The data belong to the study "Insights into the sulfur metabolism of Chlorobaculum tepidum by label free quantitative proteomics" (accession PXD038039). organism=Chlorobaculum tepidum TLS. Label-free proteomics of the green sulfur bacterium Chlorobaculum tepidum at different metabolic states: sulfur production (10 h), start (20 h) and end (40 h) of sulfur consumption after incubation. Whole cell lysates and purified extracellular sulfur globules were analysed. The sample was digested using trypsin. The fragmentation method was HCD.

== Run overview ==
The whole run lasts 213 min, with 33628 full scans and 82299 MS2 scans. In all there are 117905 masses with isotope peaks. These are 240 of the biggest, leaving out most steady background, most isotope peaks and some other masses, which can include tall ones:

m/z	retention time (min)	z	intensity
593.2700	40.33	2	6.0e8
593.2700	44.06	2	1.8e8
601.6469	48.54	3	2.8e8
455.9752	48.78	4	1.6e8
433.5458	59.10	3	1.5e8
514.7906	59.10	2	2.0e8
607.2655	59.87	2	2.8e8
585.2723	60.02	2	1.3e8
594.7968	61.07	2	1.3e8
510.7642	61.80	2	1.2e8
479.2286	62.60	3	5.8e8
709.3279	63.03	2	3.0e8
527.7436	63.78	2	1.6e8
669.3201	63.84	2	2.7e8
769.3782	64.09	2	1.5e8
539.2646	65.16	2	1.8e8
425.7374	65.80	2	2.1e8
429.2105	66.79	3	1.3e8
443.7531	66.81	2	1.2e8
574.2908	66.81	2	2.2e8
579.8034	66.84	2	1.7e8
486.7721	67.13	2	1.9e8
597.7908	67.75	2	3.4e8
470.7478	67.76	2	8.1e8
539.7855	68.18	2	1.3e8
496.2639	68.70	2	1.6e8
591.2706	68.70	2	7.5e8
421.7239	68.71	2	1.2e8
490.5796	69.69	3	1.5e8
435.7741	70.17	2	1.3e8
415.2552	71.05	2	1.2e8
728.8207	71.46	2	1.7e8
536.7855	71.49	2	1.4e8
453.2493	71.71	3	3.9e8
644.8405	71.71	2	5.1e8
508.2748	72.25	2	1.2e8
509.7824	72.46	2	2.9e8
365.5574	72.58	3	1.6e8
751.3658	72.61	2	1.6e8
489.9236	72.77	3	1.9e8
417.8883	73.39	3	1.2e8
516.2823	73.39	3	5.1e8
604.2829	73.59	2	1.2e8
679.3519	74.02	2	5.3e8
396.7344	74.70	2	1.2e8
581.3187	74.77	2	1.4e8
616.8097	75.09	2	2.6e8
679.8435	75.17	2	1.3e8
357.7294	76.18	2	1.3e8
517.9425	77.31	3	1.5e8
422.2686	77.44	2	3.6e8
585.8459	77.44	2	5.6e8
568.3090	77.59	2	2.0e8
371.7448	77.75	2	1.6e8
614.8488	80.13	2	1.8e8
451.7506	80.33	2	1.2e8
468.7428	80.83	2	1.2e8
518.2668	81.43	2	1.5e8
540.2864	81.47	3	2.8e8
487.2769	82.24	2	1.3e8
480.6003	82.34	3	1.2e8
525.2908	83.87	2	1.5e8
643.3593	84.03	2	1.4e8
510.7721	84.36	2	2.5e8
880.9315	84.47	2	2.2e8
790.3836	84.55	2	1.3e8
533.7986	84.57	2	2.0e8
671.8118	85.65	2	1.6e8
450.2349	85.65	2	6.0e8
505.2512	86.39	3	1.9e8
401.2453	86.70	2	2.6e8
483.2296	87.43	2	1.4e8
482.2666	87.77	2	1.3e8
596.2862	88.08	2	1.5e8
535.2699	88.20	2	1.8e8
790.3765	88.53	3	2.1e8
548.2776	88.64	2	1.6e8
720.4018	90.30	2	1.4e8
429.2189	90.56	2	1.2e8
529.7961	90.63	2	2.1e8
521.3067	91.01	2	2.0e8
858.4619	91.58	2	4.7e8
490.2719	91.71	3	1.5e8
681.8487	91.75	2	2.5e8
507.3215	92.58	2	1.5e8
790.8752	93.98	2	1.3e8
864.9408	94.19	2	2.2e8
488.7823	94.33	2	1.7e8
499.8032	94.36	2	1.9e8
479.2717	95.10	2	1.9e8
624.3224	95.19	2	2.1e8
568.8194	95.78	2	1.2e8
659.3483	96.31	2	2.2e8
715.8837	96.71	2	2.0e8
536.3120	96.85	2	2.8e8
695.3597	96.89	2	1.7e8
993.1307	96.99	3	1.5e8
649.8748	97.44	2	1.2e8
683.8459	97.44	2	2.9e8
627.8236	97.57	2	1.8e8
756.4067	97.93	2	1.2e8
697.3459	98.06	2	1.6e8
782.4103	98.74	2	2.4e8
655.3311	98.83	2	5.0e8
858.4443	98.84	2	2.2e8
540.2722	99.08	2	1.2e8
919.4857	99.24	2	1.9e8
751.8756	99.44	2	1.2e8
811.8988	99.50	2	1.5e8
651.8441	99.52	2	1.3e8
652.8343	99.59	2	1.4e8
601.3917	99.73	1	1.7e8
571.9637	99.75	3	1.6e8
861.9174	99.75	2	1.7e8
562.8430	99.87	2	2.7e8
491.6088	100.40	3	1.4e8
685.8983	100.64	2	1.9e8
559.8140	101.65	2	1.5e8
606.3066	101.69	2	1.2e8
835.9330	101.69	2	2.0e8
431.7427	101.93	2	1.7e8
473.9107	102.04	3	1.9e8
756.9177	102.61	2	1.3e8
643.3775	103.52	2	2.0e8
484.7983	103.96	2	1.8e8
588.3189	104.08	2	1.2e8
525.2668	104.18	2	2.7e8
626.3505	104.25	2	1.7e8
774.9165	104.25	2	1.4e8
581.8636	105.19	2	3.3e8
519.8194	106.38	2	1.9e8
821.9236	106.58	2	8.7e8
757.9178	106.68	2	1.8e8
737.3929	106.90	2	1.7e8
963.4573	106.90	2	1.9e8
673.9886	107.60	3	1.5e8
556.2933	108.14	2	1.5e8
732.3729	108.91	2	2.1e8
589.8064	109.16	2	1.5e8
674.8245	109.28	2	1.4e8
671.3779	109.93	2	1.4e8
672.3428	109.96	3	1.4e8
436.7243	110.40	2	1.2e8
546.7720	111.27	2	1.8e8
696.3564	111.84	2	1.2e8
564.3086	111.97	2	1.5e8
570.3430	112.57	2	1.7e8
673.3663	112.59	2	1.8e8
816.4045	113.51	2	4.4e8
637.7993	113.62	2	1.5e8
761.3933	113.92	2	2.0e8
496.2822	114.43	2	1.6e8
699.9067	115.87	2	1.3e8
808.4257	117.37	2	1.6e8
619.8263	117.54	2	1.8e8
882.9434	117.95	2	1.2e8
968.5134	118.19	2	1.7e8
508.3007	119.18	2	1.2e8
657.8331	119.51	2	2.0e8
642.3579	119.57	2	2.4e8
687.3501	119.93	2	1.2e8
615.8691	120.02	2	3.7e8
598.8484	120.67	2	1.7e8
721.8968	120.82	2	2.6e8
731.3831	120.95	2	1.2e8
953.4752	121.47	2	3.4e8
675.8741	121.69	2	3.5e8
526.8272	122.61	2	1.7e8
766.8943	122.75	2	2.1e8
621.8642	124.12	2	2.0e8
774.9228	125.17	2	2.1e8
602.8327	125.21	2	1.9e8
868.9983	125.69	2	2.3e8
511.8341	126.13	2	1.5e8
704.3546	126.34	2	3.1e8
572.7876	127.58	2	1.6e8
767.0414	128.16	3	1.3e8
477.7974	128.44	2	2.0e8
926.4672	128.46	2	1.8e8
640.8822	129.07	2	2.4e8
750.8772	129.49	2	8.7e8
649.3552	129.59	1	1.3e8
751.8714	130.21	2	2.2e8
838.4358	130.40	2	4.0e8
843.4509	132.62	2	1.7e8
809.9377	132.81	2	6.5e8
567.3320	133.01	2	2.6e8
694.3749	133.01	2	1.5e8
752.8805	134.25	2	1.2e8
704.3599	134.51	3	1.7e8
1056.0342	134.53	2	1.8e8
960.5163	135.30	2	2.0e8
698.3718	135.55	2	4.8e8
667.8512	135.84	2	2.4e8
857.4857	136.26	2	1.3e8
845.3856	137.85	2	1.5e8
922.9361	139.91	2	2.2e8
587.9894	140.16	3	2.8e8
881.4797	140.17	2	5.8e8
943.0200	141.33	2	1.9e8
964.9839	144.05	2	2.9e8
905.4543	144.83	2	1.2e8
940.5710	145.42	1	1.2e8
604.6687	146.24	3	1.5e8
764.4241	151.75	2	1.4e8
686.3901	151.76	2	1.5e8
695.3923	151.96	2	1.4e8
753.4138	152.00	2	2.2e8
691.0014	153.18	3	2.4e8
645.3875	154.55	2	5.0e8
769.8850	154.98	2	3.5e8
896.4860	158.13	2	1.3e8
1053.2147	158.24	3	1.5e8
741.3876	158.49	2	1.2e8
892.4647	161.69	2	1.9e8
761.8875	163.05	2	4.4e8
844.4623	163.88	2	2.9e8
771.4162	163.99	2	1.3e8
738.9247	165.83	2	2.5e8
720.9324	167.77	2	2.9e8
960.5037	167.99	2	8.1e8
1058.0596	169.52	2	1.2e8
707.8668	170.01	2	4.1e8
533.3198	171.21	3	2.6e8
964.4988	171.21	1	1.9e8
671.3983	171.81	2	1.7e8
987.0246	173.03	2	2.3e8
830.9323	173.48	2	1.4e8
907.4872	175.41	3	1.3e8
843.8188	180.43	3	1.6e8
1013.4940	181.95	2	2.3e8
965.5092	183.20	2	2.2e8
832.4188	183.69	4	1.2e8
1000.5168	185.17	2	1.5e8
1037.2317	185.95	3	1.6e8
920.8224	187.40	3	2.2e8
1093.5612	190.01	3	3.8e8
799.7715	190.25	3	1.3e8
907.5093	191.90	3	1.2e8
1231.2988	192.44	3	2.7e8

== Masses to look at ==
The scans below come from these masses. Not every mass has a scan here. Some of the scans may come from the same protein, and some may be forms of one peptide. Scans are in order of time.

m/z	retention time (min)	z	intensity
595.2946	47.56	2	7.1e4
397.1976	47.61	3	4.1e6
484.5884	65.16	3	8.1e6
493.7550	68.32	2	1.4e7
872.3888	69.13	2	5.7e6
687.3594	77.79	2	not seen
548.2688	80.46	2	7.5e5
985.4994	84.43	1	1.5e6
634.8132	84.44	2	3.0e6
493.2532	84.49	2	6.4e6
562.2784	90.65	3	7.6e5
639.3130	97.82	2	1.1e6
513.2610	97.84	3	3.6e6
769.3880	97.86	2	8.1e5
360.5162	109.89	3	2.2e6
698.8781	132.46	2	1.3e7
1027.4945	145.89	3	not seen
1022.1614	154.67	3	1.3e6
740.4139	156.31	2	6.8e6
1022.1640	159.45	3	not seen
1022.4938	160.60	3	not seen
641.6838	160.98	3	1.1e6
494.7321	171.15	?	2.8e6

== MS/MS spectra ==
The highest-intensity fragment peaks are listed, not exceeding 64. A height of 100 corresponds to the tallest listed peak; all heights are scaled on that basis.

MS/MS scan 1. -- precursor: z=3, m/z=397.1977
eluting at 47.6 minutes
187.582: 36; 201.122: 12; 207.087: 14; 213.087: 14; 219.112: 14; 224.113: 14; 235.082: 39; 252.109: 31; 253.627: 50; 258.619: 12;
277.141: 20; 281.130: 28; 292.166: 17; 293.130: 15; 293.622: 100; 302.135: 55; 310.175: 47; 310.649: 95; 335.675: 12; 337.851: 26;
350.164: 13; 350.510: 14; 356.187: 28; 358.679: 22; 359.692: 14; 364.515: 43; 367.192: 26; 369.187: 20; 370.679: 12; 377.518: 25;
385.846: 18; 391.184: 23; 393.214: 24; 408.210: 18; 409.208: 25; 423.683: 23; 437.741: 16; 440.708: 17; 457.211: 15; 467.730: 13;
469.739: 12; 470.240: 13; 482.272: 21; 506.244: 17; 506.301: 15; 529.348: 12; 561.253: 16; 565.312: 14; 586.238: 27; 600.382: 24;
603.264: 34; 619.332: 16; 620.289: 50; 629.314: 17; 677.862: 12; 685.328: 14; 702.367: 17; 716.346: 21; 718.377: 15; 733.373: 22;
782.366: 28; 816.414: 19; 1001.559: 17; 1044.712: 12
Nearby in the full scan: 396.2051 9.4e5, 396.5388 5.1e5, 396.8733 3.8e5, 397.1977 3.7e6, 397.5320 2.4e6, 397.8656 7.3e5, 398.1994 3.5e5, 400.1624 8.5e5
Marked peaks: y2 (310.175), y3 (457.211), y5 (685.328), y7^2 (469.739), b2 (252.109), b3 (408.210), b5 (620.289), b5^2 (310.649), b6 (733.373), b6^2 (367.192), b7^2 (440.708), y2-H2O (292.166), y3-CH4SO (393.214), y4-NH3^2 (277.141), y6-CH4SO (718.377), y7-CH4SO^2 (437.741), b2-NH3 (235.082), b3-NH3 (391.184), b5-NH3 (603.264), b5-NH3^2 (302.135), b6-NH3 (716.346), b6-NH3^2 (358.679), b7-CH4SO (816.414), a2 (224.113), int. RPD (369.187), int. RPDI (482.272), int. HRPD (506.244), y7^2 isotope (470.240)
Proposed sequence: NHRPDIM[Oxidation]YK (prob. 0.99)
Protein: Aspartate--tRNA(Asp/Asn) ligase (aspS, Q8KCT7)

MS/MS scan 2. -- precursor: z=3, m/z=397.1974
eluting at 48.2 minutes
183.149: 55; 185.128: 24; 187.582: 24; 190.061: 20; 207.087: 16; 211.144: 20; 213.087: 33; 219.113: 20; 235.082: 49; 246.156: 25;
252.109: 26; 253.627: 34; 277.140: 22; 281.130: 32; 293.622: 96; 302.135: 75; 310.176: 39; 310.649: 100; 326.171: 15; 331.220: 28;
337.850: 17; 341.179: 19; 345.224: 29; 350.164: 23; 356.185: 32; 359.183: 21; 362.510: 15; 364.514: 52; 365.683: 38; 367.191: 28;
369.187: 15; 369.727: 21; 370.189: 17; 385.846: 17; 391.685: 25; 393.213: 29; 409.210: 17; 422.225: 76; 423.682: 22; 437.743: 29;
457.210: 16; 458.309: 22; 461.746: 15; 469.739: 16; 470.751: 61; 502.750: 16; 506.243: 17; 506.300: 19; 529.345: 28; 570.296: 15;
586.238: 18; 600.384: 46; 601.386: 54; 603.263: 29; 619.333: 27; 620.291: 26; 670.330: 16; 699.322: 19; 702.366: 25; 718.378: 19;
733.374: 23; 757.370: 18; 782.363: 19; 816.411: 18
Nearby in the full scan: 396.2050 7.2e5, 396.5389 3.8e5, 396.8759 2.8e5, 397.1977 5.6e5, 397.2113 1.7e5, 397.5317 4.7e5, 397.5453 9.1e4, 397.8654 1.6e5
Same precursor as scan 1. Recurring here: that scan's b2, b5, b5^2, b6, b6^2, y2, y3 and y7^2.
Marked peaks: y2 (310.176), y3 (457.210), y4 (570.296), y7^2 (469.739), y8^3 (359.183), b2 (252.109), b5 (620.291), b5^2 (310.649), b6 (733.374), b6^2 (367.191), y3-CH4SO (393.213), y4-CH4SO (506.300), y4-NH3^2 (277.140), y6-CH4SO (718.378), y7-CH4SO^2 (437.743), b2-NH3 (235.082), b5-NH3 (603.263), b5-NH3^2 (302.135), b7-CH4SO (816.411), int. PDI (326.171), int. RPD (369.187), int. HRPD (506.243)
Proposed sequence: NHRPDIM[Oxidation]YK (prob. 0.99)
Protein: Aspartate--tRNA(Asp/Asn) ligase (aspS, Q8KCT7)
Further peaks fit a co-eluting peptide: GGM[Oxidation]TSHAALVAR (3+, m/z 396.20): y2 (246.156), y3 (345.224), y4 (458.309), y5 (529.345), y6 (600.384)

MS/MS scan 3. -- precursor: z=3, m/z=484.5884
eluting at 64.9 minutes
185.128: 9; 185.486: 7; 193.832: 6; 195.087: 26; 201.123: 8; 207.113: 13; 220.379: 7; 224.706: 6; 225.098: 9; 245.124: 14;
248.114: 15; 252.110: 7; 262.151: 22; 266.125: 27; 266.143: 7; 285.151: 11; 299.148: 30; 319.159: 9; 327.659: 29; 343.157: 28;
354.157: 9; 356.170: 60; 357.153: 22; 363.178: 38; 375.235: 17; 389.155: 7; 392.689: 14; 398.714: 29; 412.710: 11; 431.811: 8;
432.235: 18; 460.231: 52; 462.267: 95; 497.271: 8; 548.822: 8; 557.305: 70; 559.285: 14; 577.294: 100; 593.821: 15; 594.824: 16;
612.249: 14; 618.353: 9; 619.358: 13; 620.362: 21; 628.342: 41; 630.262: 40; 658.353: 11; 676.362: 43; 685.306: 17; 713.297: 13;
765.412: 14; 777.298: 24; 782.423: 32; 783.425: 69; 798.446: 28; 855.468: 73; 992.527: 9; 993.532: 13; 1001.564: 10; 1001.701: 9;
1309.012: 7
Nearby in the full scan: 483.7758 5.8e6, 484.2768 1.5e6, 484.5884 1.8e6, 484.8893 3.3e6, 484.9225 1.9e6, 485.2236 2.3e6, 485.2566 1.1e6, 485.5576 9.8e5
Marked peaks: y5 (557.305), y6 (628.342), y8 (798.446), y9 (855.468), y10 (992.527), y12^2 (593.821), b2 (195.087), b3 (266.125), b4 (363.178), b5 (460.231), b6^2 (299.148), b7^2 (327.659), b8^2 (356.170), b9^2 (412.710), b3-H2O (248.114), a5 (432.235), int. HGG (252.110)
Proposed sequence: HGAPPHGGIAPGLDR (prob. 0.99)
Protein: Aspartate--tRNA(Asp/Asn) ligase (aspS, Q8KCT7)
Further peaks fit a co-eluting peptide: FSHGGSGM[Oxidation]VDSISR (3+, m/z 484.89): y2 (262.151), y3 (375.235), y4 (462.267), y5 (577.294), b7 (630.262), y6 (676.362), b8 (777.298)

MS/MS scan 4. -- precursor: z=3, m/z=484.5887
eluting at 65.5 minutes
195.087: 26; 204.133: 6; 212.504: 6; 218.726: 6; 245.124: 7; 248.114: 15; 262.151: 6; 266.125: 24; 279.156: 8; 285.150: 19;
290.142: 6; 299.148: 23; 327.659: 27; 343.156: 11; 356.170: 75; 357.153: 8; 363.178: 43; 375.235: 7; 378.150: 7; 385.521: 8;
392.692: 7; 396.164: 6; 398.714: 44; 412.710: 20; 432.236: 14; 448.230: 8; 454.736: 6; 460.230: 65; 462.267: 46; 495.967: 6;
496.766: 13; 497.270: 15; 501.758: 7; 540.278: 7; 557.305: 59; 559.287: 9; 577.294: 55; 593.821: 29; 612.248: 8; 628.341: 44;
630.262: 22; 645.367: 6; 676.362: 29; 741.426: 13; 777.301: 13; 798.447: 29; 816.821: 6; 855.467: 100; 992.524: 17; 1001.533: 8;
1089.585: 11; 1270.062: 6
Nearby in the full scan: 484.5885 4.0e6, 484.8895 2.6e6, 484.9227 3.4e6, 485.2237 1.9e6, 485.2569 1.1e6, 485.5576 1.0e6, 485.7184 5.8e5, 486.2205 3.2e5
The same precursor as scan 3. Shared peaks include scan 3's b7^2, b8^2, b9^2, y5, y6, y8, y9 and y12^2.
Marked peaks: y2 (290.142), y5 (557.305), y5^2 (279.156), y6 (628.341), y7 (741.426), y8 (798.447), y9 (855.467), y11 (1089.585), y12^2 (593.821), b2 (195.087), b3 (266.125), b4 (363.178), b5 (460.230), b6^2 (299.148), b7^2 (327.659), b8^2 (356.170), b9^2 (412.710), b10^2 (448.230), y5-NH3 (540.278), b3-H2O (248.114), a5 (432.236)
Proposed sequence: HGAPPHGGIAPGLDR (prob. 0.99)
Protein: Aspartate--tRNA(Asp/Asn) ligase (aspS, Q8KCT7)
Further peaks fit a co-eluting peptide: FSHGGSGM[Oxidation]VDSISR (3+, m/z 484.89): y2 (262.151), y3 (375.235), y4 (462.267), y5 (577.294), b7 (630.262), y6 (676.362), b8 (777.301)

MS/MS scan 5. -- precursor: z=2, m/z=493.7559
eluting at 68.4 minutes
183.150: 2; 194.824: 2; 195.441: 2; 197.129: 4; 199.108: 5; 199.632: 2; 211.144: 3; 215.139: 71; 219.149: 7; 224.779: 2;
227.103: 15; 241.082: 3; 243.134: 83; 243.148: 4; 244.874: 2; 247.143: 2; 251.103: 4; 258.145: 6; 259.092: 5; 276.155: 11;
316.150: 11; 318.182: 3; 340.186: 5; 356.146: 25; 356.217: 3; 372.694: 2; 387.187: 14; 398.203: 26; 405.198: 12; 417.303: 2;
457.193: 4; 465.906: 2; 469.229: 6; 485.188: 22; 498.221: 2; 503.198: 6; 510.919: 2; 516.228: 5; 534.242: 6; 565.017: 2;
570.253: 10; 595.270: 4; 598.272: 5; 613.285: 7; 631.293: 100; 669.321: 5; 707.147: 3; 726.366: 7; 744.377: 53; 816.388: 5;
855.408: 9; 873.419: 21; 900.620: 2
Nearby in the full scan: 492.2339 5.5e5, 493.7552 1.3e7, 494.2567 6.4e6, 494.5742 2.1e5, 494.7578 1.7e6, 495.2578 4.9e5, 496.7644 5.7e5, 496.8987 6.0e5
Marked peaks: y2 (276.155), y3 (405.198), y4 (534.242), y5 (631.293), y5^2 (316.150), y6 (744.377), y6^2 (372.694), y7 (873.419), b2 (243.134), b3 (356.217), y2-H2O (258.145), y3-H2O (387.187), y4-H2O (516.228), y5-H2O (613.285), y6-H2O (726.366), y7-H2O (855.408), a2 (215.139), int. LP-CO (183.150), int. PE-CO (199.108), int. LP (211.144), int. PE (227.103), int. EE-H2O (241.082), int. EE (259.092), int. ELP (340.186), int. PEE (356.146), int. ELPE (469.229), int. PEEE (485.188)
Proposed sequence: IELPEEEK (prob. 0.99)
Protein: Aspartate--tRNA(Asp/Asn) ligase (aspS, Q8KCT7)

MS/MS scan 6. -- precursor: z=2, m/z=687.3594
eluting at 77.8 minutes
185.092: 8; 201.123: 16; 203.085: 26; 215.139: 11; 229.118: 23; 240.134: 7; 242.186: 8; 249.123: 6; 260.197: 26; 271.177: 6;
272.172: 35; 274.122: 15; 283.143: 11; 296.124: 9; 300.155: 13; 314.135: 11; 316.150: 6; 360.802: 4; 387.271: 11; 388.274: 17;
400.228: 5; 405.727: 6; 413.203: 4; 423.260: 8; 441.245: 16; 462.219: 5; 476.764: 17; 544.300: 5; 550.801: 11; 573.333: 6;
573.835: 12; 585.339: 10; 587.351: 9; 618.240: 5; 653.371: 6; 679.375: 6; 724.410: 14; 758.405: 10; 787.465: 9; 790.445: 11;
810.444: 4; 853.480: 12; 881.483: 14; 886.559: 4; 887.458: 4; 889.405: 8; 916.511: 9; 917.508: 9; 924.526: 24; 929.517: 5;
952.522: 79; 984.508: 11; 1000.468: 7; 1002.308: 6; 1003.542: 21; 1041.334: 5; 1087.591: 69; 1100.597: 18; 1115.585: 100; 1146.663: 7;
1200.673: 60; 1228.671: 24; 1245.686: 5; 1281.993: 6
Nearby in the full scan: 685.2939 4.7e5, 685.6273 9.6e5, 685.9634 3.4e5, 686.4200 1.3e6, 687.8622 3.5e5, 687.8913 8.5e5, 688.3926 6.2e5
Marked peaks: y2 (260.197), y5 (587.351), y7 (787.465), y8 (916.511), y9 (1003.542), y10 (1100.597), y10^2 (550.801), b2 (203.085), b3 (274.122), y2-H2O (242.186), y8 isotope (917.508)
Proposed sequence: MAAPSEVTAQQLK (prob. 0.90)
Protein: Aspartate--tRNA(Asp/Asn) ligase (aspS, Q8KCT7)

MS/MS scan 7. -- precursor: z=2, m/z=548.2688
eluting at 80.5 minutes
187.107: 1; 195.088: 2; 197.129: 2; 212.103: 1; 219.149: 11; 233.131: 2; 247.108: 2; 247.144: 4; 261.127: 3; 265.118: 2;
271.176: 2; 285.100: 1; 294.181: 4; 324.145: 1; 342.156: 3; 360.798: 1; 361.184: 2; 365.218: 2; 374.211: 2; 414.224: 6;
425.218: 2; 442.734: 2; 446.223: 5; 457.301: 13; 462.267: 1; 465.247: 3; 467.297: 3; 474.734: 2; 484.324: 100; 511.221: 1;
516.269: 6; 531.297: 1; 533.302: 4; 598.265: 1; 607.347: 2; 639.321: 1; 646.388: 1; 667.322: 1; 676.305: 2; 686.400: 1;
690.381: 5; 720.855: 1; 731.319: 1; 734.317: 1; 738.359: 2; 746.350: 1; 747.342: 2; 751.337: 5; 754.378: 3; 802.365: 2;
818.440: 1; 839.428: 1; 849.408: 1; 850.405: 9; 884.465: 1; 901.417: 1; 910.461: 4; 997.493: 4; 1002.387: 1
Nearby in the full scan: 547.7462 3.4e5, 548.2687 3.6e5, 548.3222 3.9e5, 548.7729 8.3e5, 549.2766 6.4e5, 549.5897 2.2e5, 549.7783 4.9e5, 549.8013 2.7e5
Marked peaks: y2 (294.181), y3 (365.218), y5 (607.347), y6 (754.378), y7^2 (446.223), y8^2 (474.734), b3 (342.156), b6 (731.319), y6-CH4SO (690.381), y7-CH4SO^2 (414.224), y8-CH4SO (884.465), y8-CH4SO^2 (442.734), b3-H2O (324.145), b6-CH4SO (667.322), b7-CH4SO (738.359), precursor-CH4SO^2 (516.269)
Proposed sequence: FGHM[Oxidation]IEAFK (prob. 0.90)
Protein: Aspartate--tRNA(Asp/Asn) ligase (aspS, Q8KCT7)
Further peaks fit a co-eluting peptide: KKTEIAAGPAEWADR (3+, m/z 548.29): y3 (361.184), y5 (676.305), y6 (747.342), y8 (901.417)

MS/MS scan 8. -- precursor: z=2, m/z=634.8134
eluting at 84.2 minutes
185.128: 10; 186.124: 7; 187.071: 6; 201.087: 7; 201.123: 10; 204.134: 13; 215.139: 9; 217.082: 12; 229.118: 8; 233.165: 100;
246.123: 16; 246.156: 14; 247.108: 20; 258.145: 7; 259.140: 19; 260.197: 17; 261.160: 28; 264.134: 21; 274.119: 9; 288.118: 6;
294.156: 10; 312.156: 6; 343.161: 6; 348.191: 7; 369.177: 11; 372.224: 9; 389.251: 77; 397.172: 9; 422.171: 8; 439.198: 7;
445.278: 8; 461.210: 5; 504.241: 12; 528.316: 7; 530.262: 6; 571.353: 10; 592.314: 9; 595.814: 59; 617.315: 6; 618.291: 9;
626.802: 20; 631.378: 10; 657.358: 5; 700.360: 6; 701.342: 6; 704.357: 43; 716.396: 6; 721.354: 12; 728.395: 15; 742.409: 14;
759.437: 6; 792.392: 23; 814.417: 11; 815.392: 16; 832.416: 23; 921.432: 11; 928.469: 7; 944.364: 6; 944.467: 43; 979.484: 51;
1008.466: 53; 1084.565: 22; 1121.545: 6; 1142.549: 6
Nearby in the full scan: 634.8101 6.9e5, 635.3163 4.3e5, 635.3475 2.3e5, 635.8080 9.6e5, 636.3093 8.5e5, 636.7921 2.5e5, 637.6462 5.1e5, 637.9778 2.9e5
Marked peaks: y2 (260.197), y4 (445.278), y5 (592.314), y6 (721.354), y7 (792.392), y8 (921.432), y9 (1008.466), y10 (1121.545), b2 (261.160), b3 (348.191), y5-CH4SO (528.316), y6-CH4SO (657.358), y7-CH4SO (728.395), y9-CH4SO (944.467), b5-H2O (530.262), a2 (233.165), int. SEA (288.118)
Proposed sequence: FLSEAEM[Oxidation]NALK (prob. 0.99)
Protein: Aspartate--tRNA(Asp/Asn) ligase (aspS, Q8KCT7)

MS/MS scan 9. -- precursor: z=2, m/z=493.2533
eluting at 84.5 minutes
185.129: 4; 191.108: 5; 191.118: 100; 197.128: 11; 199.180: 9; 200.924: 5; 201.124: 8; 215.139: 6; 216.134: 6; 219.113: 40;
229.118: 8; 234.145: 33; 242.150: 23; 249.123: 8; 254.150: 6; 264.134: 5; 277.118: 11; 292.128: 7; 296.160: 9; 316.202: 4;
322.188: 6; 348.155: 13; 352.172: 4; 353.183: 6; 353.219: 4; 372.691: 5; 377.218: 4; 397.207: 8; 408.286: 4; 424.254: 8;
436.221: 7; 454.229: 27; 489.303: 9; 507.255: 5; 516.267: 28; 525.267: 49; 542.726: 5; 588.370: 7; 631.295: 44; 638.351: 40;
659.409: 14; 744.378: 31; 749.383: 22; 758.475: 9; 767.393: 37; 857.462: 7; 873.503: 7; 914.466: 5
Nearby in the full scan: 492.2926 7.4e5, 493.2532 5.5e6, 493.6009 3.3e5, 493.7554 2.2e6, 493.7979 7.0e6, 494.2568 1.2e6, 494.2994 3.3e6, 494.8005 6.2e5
Marked peaks: y2 (234.145), y3 (397.207), y4 (454.229), y5 (525.267), y6 (638.351), y7 (767.393), y8 (914.466), b2 (219.113), b3 (348.155), y2-H2O (216.134), y4-H2O (436.221), y5-H2O (507.255), y7-H2O (749.383), a2 (191.118), int. IA (185.129), int. IAG (242.150), int. FE-CO (249.123), int. FE (277.118), int. AGY (292.128)
Proposed sequence: AFEIAGYSK (prob. 0.99)
Protein: Aspartate--tRNA(Asp/Asn) ligase (aspS, Q8KCT7)
Further peaks fit a co-eluting peptide: IDVAVATVAK (2+, m/z 493.80): b2 (229.118), y5 (489.303), y6 (588.370), y7 (659.409), y8 (758.475), y9 (873.503)

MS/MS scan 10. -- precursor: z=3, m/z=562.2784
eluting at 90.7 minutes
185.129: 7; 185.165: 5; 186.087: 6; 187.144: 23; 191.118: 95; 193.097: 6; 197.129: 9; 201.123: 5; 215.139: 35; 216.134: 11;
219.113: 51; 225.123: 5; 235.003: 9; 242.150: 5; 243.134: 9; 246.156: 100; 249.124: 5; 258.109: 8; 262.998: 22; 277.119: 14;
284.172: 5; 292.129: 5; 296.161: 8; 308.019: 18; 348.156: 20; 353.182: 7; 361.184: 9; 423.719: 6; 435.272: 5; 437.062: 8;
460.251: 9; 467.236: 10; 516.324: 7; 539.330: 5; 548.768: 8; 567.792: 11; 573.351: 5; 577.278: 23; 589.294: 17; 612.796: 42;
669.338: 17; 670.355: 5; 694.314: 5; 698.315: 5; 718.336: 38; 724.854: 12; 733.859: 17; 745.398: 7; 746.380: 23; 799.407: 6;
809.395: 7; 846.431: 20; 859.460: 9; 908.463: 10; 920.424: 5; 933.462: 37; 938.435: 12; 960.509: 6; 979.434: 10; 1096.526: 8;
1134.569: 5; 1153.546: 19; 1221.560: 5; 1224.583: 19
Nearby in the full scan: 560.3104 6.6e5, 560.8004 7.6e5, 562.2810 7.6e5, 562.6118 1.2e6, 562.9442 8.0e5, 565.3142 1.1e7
Relative to scan 9, the neutral mass is about 699.32 Da heavier. The peaks in common include scan 9's b2 and b3. Shifted by that mass: scan 9's y2 to 933.462 (y8 here), y4 to 1153.546 (y10 here), y5 to 1224.583 (y11 here).
Marked peaks: y2 (246.156), y3 (361.184), y4 (460.251), y6 (718.336), y7 (846.431), y7^2 (423.719), y8 (933.462), y8^2 (467.236), y10 (1153.546), y10^2 (577.278), y11 (1224.583), y11^2 (612.796), y12^2 (669.338), y13^2 (733.859), b2 (219.113), b3 (348.156), b6 (589.294), b10 (1096.526), b10^2 (548.768), y13-H2O^2 (724.854), a2 (191.118), int. IA (185.129), int. EI-CO (215.139), int. SK (216.134), int. EI-H2O (225.123), int. IAG (242.150), int. EI (243.134), int. FE-CO (249.124), int. FE (277.119), int. AGY (292.129)
Proposed sequence: AFEIAGYSKEEVDAR (prob. 0.99)
Protein: Aspartate--tRNA(Asp/Asn) ligase (aspS, Q8KCT7)

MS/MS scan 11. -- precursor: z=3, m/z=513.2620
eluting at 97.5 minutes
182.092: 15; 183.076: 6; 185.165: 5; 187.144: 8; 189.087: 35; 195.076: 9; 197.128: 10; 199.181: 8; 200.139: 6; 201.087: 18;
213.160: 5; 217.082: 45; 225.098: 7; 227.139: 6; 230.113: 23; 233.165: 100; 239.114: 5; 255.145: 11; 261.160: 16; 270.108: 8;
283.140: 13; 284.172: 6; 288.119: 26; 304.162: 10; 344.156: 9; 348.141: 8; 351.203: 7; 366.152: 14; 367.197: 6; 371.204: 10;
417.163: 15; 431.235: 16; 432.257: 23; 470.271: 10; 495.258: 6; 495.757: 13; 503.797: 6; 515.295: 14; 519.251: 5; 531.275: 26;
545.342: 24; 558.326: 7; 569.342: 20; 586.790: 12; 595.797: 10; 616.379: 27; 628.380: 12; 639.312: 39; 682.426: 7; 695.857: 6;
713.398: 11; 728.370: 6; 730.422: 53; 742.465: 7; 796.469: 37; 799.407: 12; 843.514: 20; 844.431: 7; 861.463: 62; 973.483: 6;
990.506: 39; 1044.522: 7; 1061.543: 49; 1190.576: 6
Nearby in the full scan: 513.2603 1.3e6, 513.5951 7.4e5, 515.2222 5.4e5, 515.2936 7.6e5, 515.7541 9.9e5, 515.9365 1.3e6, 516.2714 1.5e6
Relative to scan 8, the neutral mass is about 269.15 Da heavier. The peaks in common include scan 8's b2. Moved by the same mass: that scan's y5 to 861.463 (y7 here), y6 to 990.506 (y8 here), y7 to 1061.543 (y9 here), y8 to 1190.576 (y10 here).
Marked peaks: y2 (304.162), y3 (432.257), y4 (545.342), y5 (616.379), y6 (730.422), y7 (861.463), y7^2 (431.235), y8 (990.506), y8^2 (495.757), y9 (1061.543), y9^2 (531.275), y10 (1190.576), y10^2 (595.797), y11^2 (639.312), y12^2 (695.857), b2 (261.160), y6-NH3 (713.398), y7-NH3 (844.431), y8-NH3 (973.483), y9-NH3 (1044.522), y10-H2O^2 (586.790), a2 (233.165), int. EA-H2O (183.076), int. SE-CO (189.087), int. EA (201.087), int. SE (217.082), int. SEA-H2O (270.108), int. SEA (288.119), int. SEAE (417.163)
Proposed sequence: FLSEAEMNALKER (prob. 0.99)
Protein: Aspartate--tRNA(Asp/Asn) ligase (aspS, Q8KCT7)

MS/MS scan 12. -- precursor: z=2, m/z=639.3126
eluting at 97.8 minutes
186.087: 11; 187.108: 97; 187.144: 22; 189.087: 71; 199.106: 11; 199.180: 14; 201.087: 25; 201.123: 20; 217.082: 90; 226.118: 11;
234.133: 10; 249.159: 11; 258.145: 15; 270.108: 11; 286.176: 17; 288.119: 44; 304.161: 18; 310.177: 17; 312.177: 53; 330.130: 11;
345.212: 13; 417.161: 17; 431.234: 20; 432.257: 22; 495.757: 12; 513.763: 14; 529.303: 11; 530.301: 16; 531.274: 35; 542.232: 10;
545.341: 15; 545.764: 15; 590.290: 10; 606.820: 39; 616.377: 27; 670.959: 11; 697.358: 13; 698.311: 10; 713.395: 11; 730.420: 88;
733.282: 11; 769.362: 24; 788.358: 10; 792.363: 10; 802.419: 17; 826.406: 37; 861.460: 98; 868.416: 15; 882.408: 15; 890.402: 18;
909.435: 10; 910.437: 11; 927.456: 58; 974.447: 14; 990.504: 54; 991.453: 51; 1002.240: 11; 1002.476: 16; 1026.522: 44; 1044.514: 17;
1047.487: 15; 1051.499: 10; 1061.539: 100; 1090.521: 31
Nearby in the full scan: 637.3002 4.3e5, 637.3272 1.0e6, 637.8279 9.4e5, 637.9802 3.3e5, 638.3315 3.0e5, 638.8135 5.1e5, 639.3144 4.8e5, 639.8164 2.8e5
Relative to scan 11, this peptide measures about 260.15 Da lighter. The two peak together, so the shorter may have broken off the longer in the ion source. The peaks in common include scan 11's y5, y6, y7, y7^2, y8, y8^2, y9 and y9^2.
Marked peaks: y2 (304.161), y3 (432.257), y4 (545.341), y5 (616.377), y6 (730.420), y7 (861.460), y7^2 (431.234), y8 (990.504), y8^2 (495.757), y9 (1061.539), y9^2 (531.274), b2 (217.082), b3 (288.119), b4 (417.161), b7 (733.282), y6-NH3 (713.395), y9-NH3 (1044.514), b3-H2O (270.108), a2 (189.087), int. NA (186.087), int. EA (201.087), int. KE (258.145), int. EAE (330.130)
Proposed sequence: SEAEMNALKER (prob. 0.99)
Protein: Aspartate--tRNA(Asp/Asn) ligase (aspS, Q8KCT7)

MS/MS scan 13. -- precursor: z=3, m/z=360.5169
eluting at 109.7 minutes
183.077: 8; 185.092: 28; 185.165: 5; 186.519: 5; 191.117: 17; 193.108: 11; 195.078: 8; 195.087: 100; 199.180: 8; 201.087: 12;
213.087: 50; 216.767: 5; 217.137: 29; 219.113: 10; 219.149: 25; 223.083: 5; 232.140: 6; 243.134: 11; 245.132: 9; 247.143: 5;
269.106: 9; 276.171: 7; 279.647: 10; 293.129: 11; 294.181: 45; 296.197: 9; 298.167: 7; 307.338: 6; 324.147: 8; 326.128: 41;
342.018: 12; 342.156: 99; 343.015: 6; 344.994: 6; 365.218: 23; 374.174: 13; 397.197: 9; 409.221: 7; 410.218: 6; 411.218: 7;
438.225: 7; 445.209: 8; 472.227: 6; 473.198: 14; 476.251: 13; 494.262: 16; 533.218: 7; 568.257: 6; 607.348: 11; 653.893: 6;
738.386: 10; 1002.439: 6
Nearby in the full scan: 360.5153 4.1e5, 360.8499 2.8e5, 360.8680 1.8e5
Compared with scan 7, the neutral mass is about 15.99 Da lighter. Shared peaks include that scan's b3, y2, y3 and y5. Moved by the same mass, divided by the ion's charge: scan 7's y6 to 738.386, y7^2 to 438.225.
Marked peaks: y2 (294.181), y3 (365.218), y4 (494.262), y5 (607.348), y6 (738.386), y7^2 (438.225), b3 (342.156), b4 (473.198), y2-H2O (276.171), y4-H2O (476.251), b3-H2O (324.147), int. GHM (326.128), int. MIE (374.174), int. MIEA (445.209)
Proposed sequence: FGHMIEAFK (prob. 0.99)
Protein: Aspartate--tRNA(Asp/Asn) ligase (aspS, Q8KCT7)

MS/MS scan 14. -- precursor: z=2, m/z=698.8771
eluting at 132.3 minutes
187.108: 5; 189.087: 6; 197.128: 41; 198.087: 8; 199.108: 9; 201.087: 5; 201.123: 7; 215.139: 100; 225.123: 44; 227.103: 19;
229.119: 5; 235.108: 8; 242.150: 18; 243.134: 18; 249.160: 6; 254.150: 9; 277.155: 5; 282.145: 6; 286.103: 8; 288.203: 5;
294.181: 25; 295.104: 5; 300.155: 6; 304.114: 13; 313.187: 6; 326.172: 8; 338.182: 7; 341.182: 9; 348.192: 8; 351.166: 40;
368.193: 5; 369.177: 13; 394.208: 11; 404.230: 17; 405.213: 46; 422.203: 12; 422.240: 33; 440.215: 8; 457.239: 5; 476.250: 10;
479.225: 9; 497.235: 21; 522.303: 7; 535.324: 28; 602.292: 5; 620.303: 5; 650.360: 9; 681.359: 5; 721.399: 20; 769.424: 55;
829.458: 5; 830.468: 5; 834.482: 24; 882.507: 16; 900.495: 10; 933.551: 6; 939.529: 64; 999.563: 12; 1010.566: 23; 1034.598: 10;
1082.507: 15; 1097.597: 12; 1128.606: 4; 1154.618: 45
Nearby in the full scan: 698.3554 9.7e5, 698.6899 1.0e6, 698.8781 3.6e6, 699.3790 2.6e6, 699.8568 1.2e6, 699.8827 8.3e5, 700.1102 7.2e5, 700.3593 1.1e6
Marked peaks: y2 (294.181), y3 (422.240), y4 (535.324), y6 (769.424), y7 (882.507), y8 (939.529), y9 (1010.566), y10 (1097.597), y11 (1154.618), b2 (243.134), b3 (300.155), y2-NH3 (277.155), y3-H2O (404.230), y3-NH3 (405.213), b2-H2O (225.123), b3-H2O (282.145), b4-H2O (369.177), b5-H2O (440.215), b6-H2O (497.235), b8-H2O (681.359), a2 (215.139), int. AY (235.108), int. IQ (242.150), int. AGLA (313.187), int. LAY (348.192), int. AYIQ (476.250)
Proposed sequence: ELGSAGLAYIQFK (prob. 0.99)
Protein: Aspartate--tRNA(Asp/Asn) ligase (aspS, Q8KCT7)

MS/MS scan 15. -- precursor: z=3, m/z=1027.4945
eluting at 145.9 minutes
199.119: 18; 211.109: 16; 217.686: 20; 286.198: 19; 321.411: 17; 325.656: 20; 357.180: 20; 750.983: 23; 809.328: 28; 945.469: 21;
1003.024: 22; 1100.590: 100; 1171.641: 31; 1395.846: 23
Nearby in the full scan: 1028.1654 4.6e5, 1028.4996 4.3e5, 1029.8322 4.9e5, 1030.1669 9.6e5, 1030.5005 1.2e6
Marked peaks: y10 (1100.590), y11 (1171.641), b2-H2O (211.109), int. QDL (357.180)
Proposed sequence: EVIAFPMNQSAQDLM[Oxidation]M[Oxidation]AAPSEVTAQQLK (prob. 0.20) or EVIAFPM[Oxidation]NQSAQDLM[Oxidation]MAAPSEVTAQQLK (prob. 0.20) or EVIAFPM[Oxidation]NQSAQDLMM[Oxidation]AAPSEVTAQQLK (prob. 0.20) or another sequence or form (prob. 0.40)
Positional isomers that this scan does not fully resolve.
Protein: Aspartate--tRNA(Asp/Asn) ligase (aspS, Q8KCT7), if the peptide is right

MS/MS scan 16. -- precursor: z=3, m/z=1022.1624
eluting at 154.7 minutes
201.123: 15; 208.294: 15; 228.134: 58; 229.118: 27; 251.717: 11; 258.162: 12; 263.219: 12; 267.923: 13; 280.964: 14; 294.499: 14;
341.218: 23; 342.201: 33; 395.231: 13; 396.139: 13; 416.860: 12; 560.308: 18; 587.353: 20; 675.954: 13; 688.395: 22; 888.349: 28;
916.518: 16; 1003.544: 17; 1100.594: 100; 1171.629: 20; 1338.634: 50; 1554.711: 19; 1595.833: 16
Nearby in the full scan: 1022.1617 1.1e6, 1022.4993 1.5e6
Marked peaks: y5 (587.353), y6 (688.395), y8 (916.518), y9 (1003.544), y10 (1100.594), y11 (1171.629), b2 (229.118), b3 (342.201), b5 (560.308), b4-H2O (395.231), a2 (201.123)
Proposed sequence: EVIAFPMNQSAQDLM[Oxidation]MAAPSEVTAQQLK (prob. 0.35) or EVIAFPMNQSAQDLMM[Oxidation]AAPSEVTAQQLK (prob. 0.30) or EVIAFPM[Oxidation]NQSAQDLMMAAPSEVTAQQLK (prob. 0.25)
Positional isomers that this scan does not fully resolve.
Protein: Aspartate--tRNA(Asp/Asn) ligase (aspS, Q8KCT7)

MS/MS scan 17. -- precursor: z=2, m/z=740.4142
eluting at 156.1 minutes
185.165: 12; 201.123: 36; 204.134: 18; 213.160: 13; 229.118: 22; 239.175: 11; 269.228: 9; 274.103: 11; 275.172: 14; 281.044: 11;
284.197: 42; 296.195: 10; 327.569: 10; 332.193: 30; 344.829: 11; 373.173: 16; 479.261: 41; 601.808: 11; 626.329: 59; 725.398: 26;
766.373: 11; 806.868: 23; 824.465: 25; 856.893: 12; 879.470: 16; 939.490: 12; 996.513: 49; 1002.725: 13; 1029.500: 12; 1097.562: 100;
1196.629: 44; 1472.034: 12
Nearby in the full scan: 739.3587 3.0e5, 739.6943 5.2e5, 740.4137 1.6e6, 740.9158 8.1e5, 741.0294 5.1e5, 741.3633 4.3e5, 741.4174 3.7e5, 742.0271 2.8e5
Marked peaks: y2 (204.134), y3 (275.172), y4 (332.193), y5 (479.261), y6 (626.329), y7 (725.398), y8 (824.465), y9 (939.490), y10 (996.513), y11 (1097.562), y12 (1196.629), b3 (284.197), int. IV-CO (185.165), int. VT (201.123), int. IV (213.160), int. TGD (274.103), int. VTGD (373.173)
Proposed sequence: LGIVTGDVVFFGAGK (prob. 0.99)
Protein: Aspartate--tRNA(Asp/Asn) ligase (aspS, Q8KCT7)

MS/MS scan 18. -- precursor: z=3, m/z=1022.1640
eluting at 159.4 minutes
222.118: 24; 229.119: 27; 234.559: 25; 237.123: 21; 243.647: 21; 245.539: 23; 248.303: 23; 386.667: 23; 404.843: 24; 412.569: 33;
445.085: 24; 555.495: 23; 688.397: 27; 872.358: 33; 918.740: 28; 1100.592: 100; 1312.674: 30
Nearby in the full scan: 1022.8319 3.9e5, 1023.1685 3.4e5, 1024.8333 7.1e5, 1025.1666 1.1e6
Marked peaks: y6 (688.397), y10 (1100.592), b2 (229.119)
Proposed sequence: EVIAFPMNQSAQDLMM[Oxidation]AAPSEVTAQQLK (prob. 0.20) or EVIAFPMNQSAQDLM[Oxidation]MAAPSEVTAQQLK (prob. 0.20) or EVIAFPM[Oxidation]NQSAQDLMMAAPSEVTAQQLK (prob. 0.15) or another sequence or form (prob. 0.45)
Positional isomers that this scan does not fully resolve.
Protein: Aspartate--tRNA(Asp/Asn) ligase (aspS, Q8KCT7), if the peptide is right

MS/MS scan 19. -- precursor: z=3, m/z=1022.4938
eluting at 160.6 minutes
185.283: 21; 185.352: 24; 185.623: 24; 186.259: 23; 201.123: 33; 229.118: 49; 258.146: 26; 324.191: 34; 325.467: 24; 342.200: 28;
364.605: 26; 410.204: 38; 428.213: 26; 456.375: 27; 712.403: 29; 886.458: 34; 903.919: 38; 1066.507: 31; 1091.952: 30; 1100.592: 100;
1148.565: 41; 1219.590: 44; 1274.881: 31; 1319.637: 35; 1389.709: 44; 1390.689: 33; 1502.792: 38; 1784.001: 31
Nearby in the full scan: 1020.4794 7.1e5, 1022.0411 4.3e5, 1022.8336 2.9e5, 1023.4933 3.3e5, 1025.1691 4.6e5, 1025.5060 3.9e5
Marked peaks: y10 (1100.592), y13 (1389.709), b2 (229.118), b3 (342.200), b3-H2O (324.191), a2 (201.123), int. AQDL (428.213)
Proposed sequence: EVIAFPMN[Deamidated]QSAQDLMM[Oxidation]AAPSEVTAQQLK (prob. 0.30) or EVIAFPMNQSAQDLMM[Oxidation]AAPSEVTAQQLK selected as M+1 (prob. 0.10) or EVIAFPMNQSAQ[Deamidated]DLMM[Oxidation]AAPSEVTAQQLK (prob. 0.10) or EVIAFPMNQ[Deamidated]SAQDLMM[Oxidation]AAPSEVTAQQLK (prob. 0.10) or another sequence or form (prob. 0.40)
The 1 Da shift has two readings: isotope or deamidation.
Protein: Aspartate--tRNA(Asp/Asn) ligase (aspS, Q8KCT7), if the peptide is right

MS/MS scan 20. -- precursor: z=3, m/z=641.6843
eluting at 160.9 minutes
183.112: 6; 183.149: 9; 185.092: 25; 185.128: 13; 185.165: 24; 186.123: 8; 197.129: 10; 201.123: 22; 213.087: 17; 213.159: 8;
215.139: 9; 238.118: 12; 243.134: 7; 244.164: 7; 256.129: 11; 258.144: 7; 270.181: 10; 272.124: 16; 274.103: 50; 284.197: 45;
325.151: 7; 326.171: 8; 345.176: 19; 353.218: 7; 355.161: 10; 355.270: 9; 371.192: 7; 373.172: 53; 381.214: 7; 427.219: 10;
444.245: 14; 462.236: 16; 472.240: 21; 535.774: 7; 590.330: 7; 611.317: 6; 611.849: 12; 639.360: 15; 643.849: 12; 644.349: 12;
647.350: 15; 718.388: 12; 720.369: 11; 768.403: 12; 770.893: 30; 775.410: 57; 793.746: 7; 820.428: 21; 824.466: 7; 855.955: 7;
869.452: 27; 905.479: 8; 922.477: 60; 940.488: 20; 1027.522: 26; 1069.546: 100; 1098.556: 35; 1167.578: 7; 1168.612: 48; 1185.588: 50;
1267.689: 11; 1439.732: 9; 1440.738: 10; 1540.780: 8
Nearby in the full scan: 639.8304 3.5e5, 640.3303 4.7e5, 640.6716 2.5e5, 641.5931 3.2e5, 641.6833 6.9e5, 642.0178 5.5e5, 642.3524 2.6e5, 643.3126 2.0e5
Against scan 17, this peptide measures about 443.22 Da heavier. Recurring here: that scan's b3. Shifted by that mass: that scan's y2 to 647.350 (y5 here), y3 to 718.388 (y6 here), y4 to 775.410 (y7 here), y5 to 922.477 (y8 here), y6 to 1069.546 (y9 here).
Marked peaks: y3 (462.236), y4 (590.330), y5 (647.350), y6 (718.388), y7 (775.410), y8 (922.477), y9 (1069.546), y10 (1168.612), y11 (1267.689), y13 (1439.732), y13^2 (720.369), y14 (1540.780), y14^2 (770.893), y15^2 (820.428), y17^2 (905.479), b3 (284.197), y2-H2O (258.144), int. GIV (270.181), int. GDV (272.124), int. TGD (274.103), int. GDVV (371.192), int. VTGD (373.172), y13 isotope (1440.738)
Proposed sequence: LGIVTGDVVFFGAGKWEK (prob. 0.99)
Protein: Aspartate--tRNA(Asp/Asn) ligase (aspS, Q8KCT7)

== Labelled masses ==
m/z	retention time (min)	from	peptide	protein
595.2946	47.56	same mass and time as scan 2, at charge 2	NHRPDIM[Oxidation]YK	aspS
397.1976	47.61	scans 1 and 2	NHRPDIM[Oxidation]YK	aspS
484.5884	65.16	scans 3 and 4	HGAPPHGGIAPGLDR	aspS
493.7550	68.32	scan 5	IELPEEEK	aspS
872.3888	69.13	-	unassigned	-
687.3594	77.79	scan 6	MAAPSEVTAQQLK	aspS
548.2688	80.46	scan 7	FGHM[Oxidation]IEAFK	aspS
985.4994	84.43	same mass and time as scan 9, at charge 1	AFEIAGYSK	aspS
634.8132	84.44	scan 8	FLSEAEM[Oxidation]NALK	aspS
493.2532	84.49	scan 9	AFEIAGYSK	aspS
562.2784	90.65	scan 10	AFEIAGYSKEEVDAR	aspS
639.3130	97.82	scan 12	SEAEMNALKER	aspS
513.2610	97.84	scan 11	FLSEAEMNALKER	aspS
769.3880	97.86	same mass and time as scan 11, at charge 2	FLSEAEMNALKER	aspS
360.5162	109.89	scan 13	FGHMIEAFK	aspS
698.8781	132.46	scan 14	ELGSAGLAYIQFK	aspS
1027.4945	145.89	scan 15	EVIAFPMNQSAQDLM[Oxidation]M[Oxidation]AAPSEVTAQQLK (only a guess)	aspS, if the peptide is right
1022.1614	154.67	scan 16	EVIAFPMNQSAQDLM[Oxidation]MAAPSEVTAQQLK (site uncertain)	aspS
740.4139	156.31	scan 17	LGIVTGDVVFFGAGK	aspS
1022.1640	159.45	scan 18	EVIAFPMNQSAQDLMM[Oxidation]AAPSEVTAQQLK (only a guess)	aspS, if the peptide is right
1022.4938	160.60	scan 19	EVIAFPMN[Deamidated]QSAQDLMM[Oxidation]AAPSEVTAQQLK (only a guess)	aspS, if the peptide is right
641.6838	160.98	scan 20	LGIVTGDVVFFGAGKWEK	aspS
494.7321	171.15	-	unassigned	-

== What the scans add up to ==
- Scans 1, 2, 3, 4, 5, 6, 7, 8, 9, 10, 11, 12, 13, 14, 16, 17 and 20: 14 peptides of Aspartate--tRNA(Asp/Asn) ligase (aspS, Q8KCT7). These scans cover residues 361-373, 384-414, 503-550, 563-590 and 596-603 of its 603 residues. Scans 15, 18 and 19 may belong here too.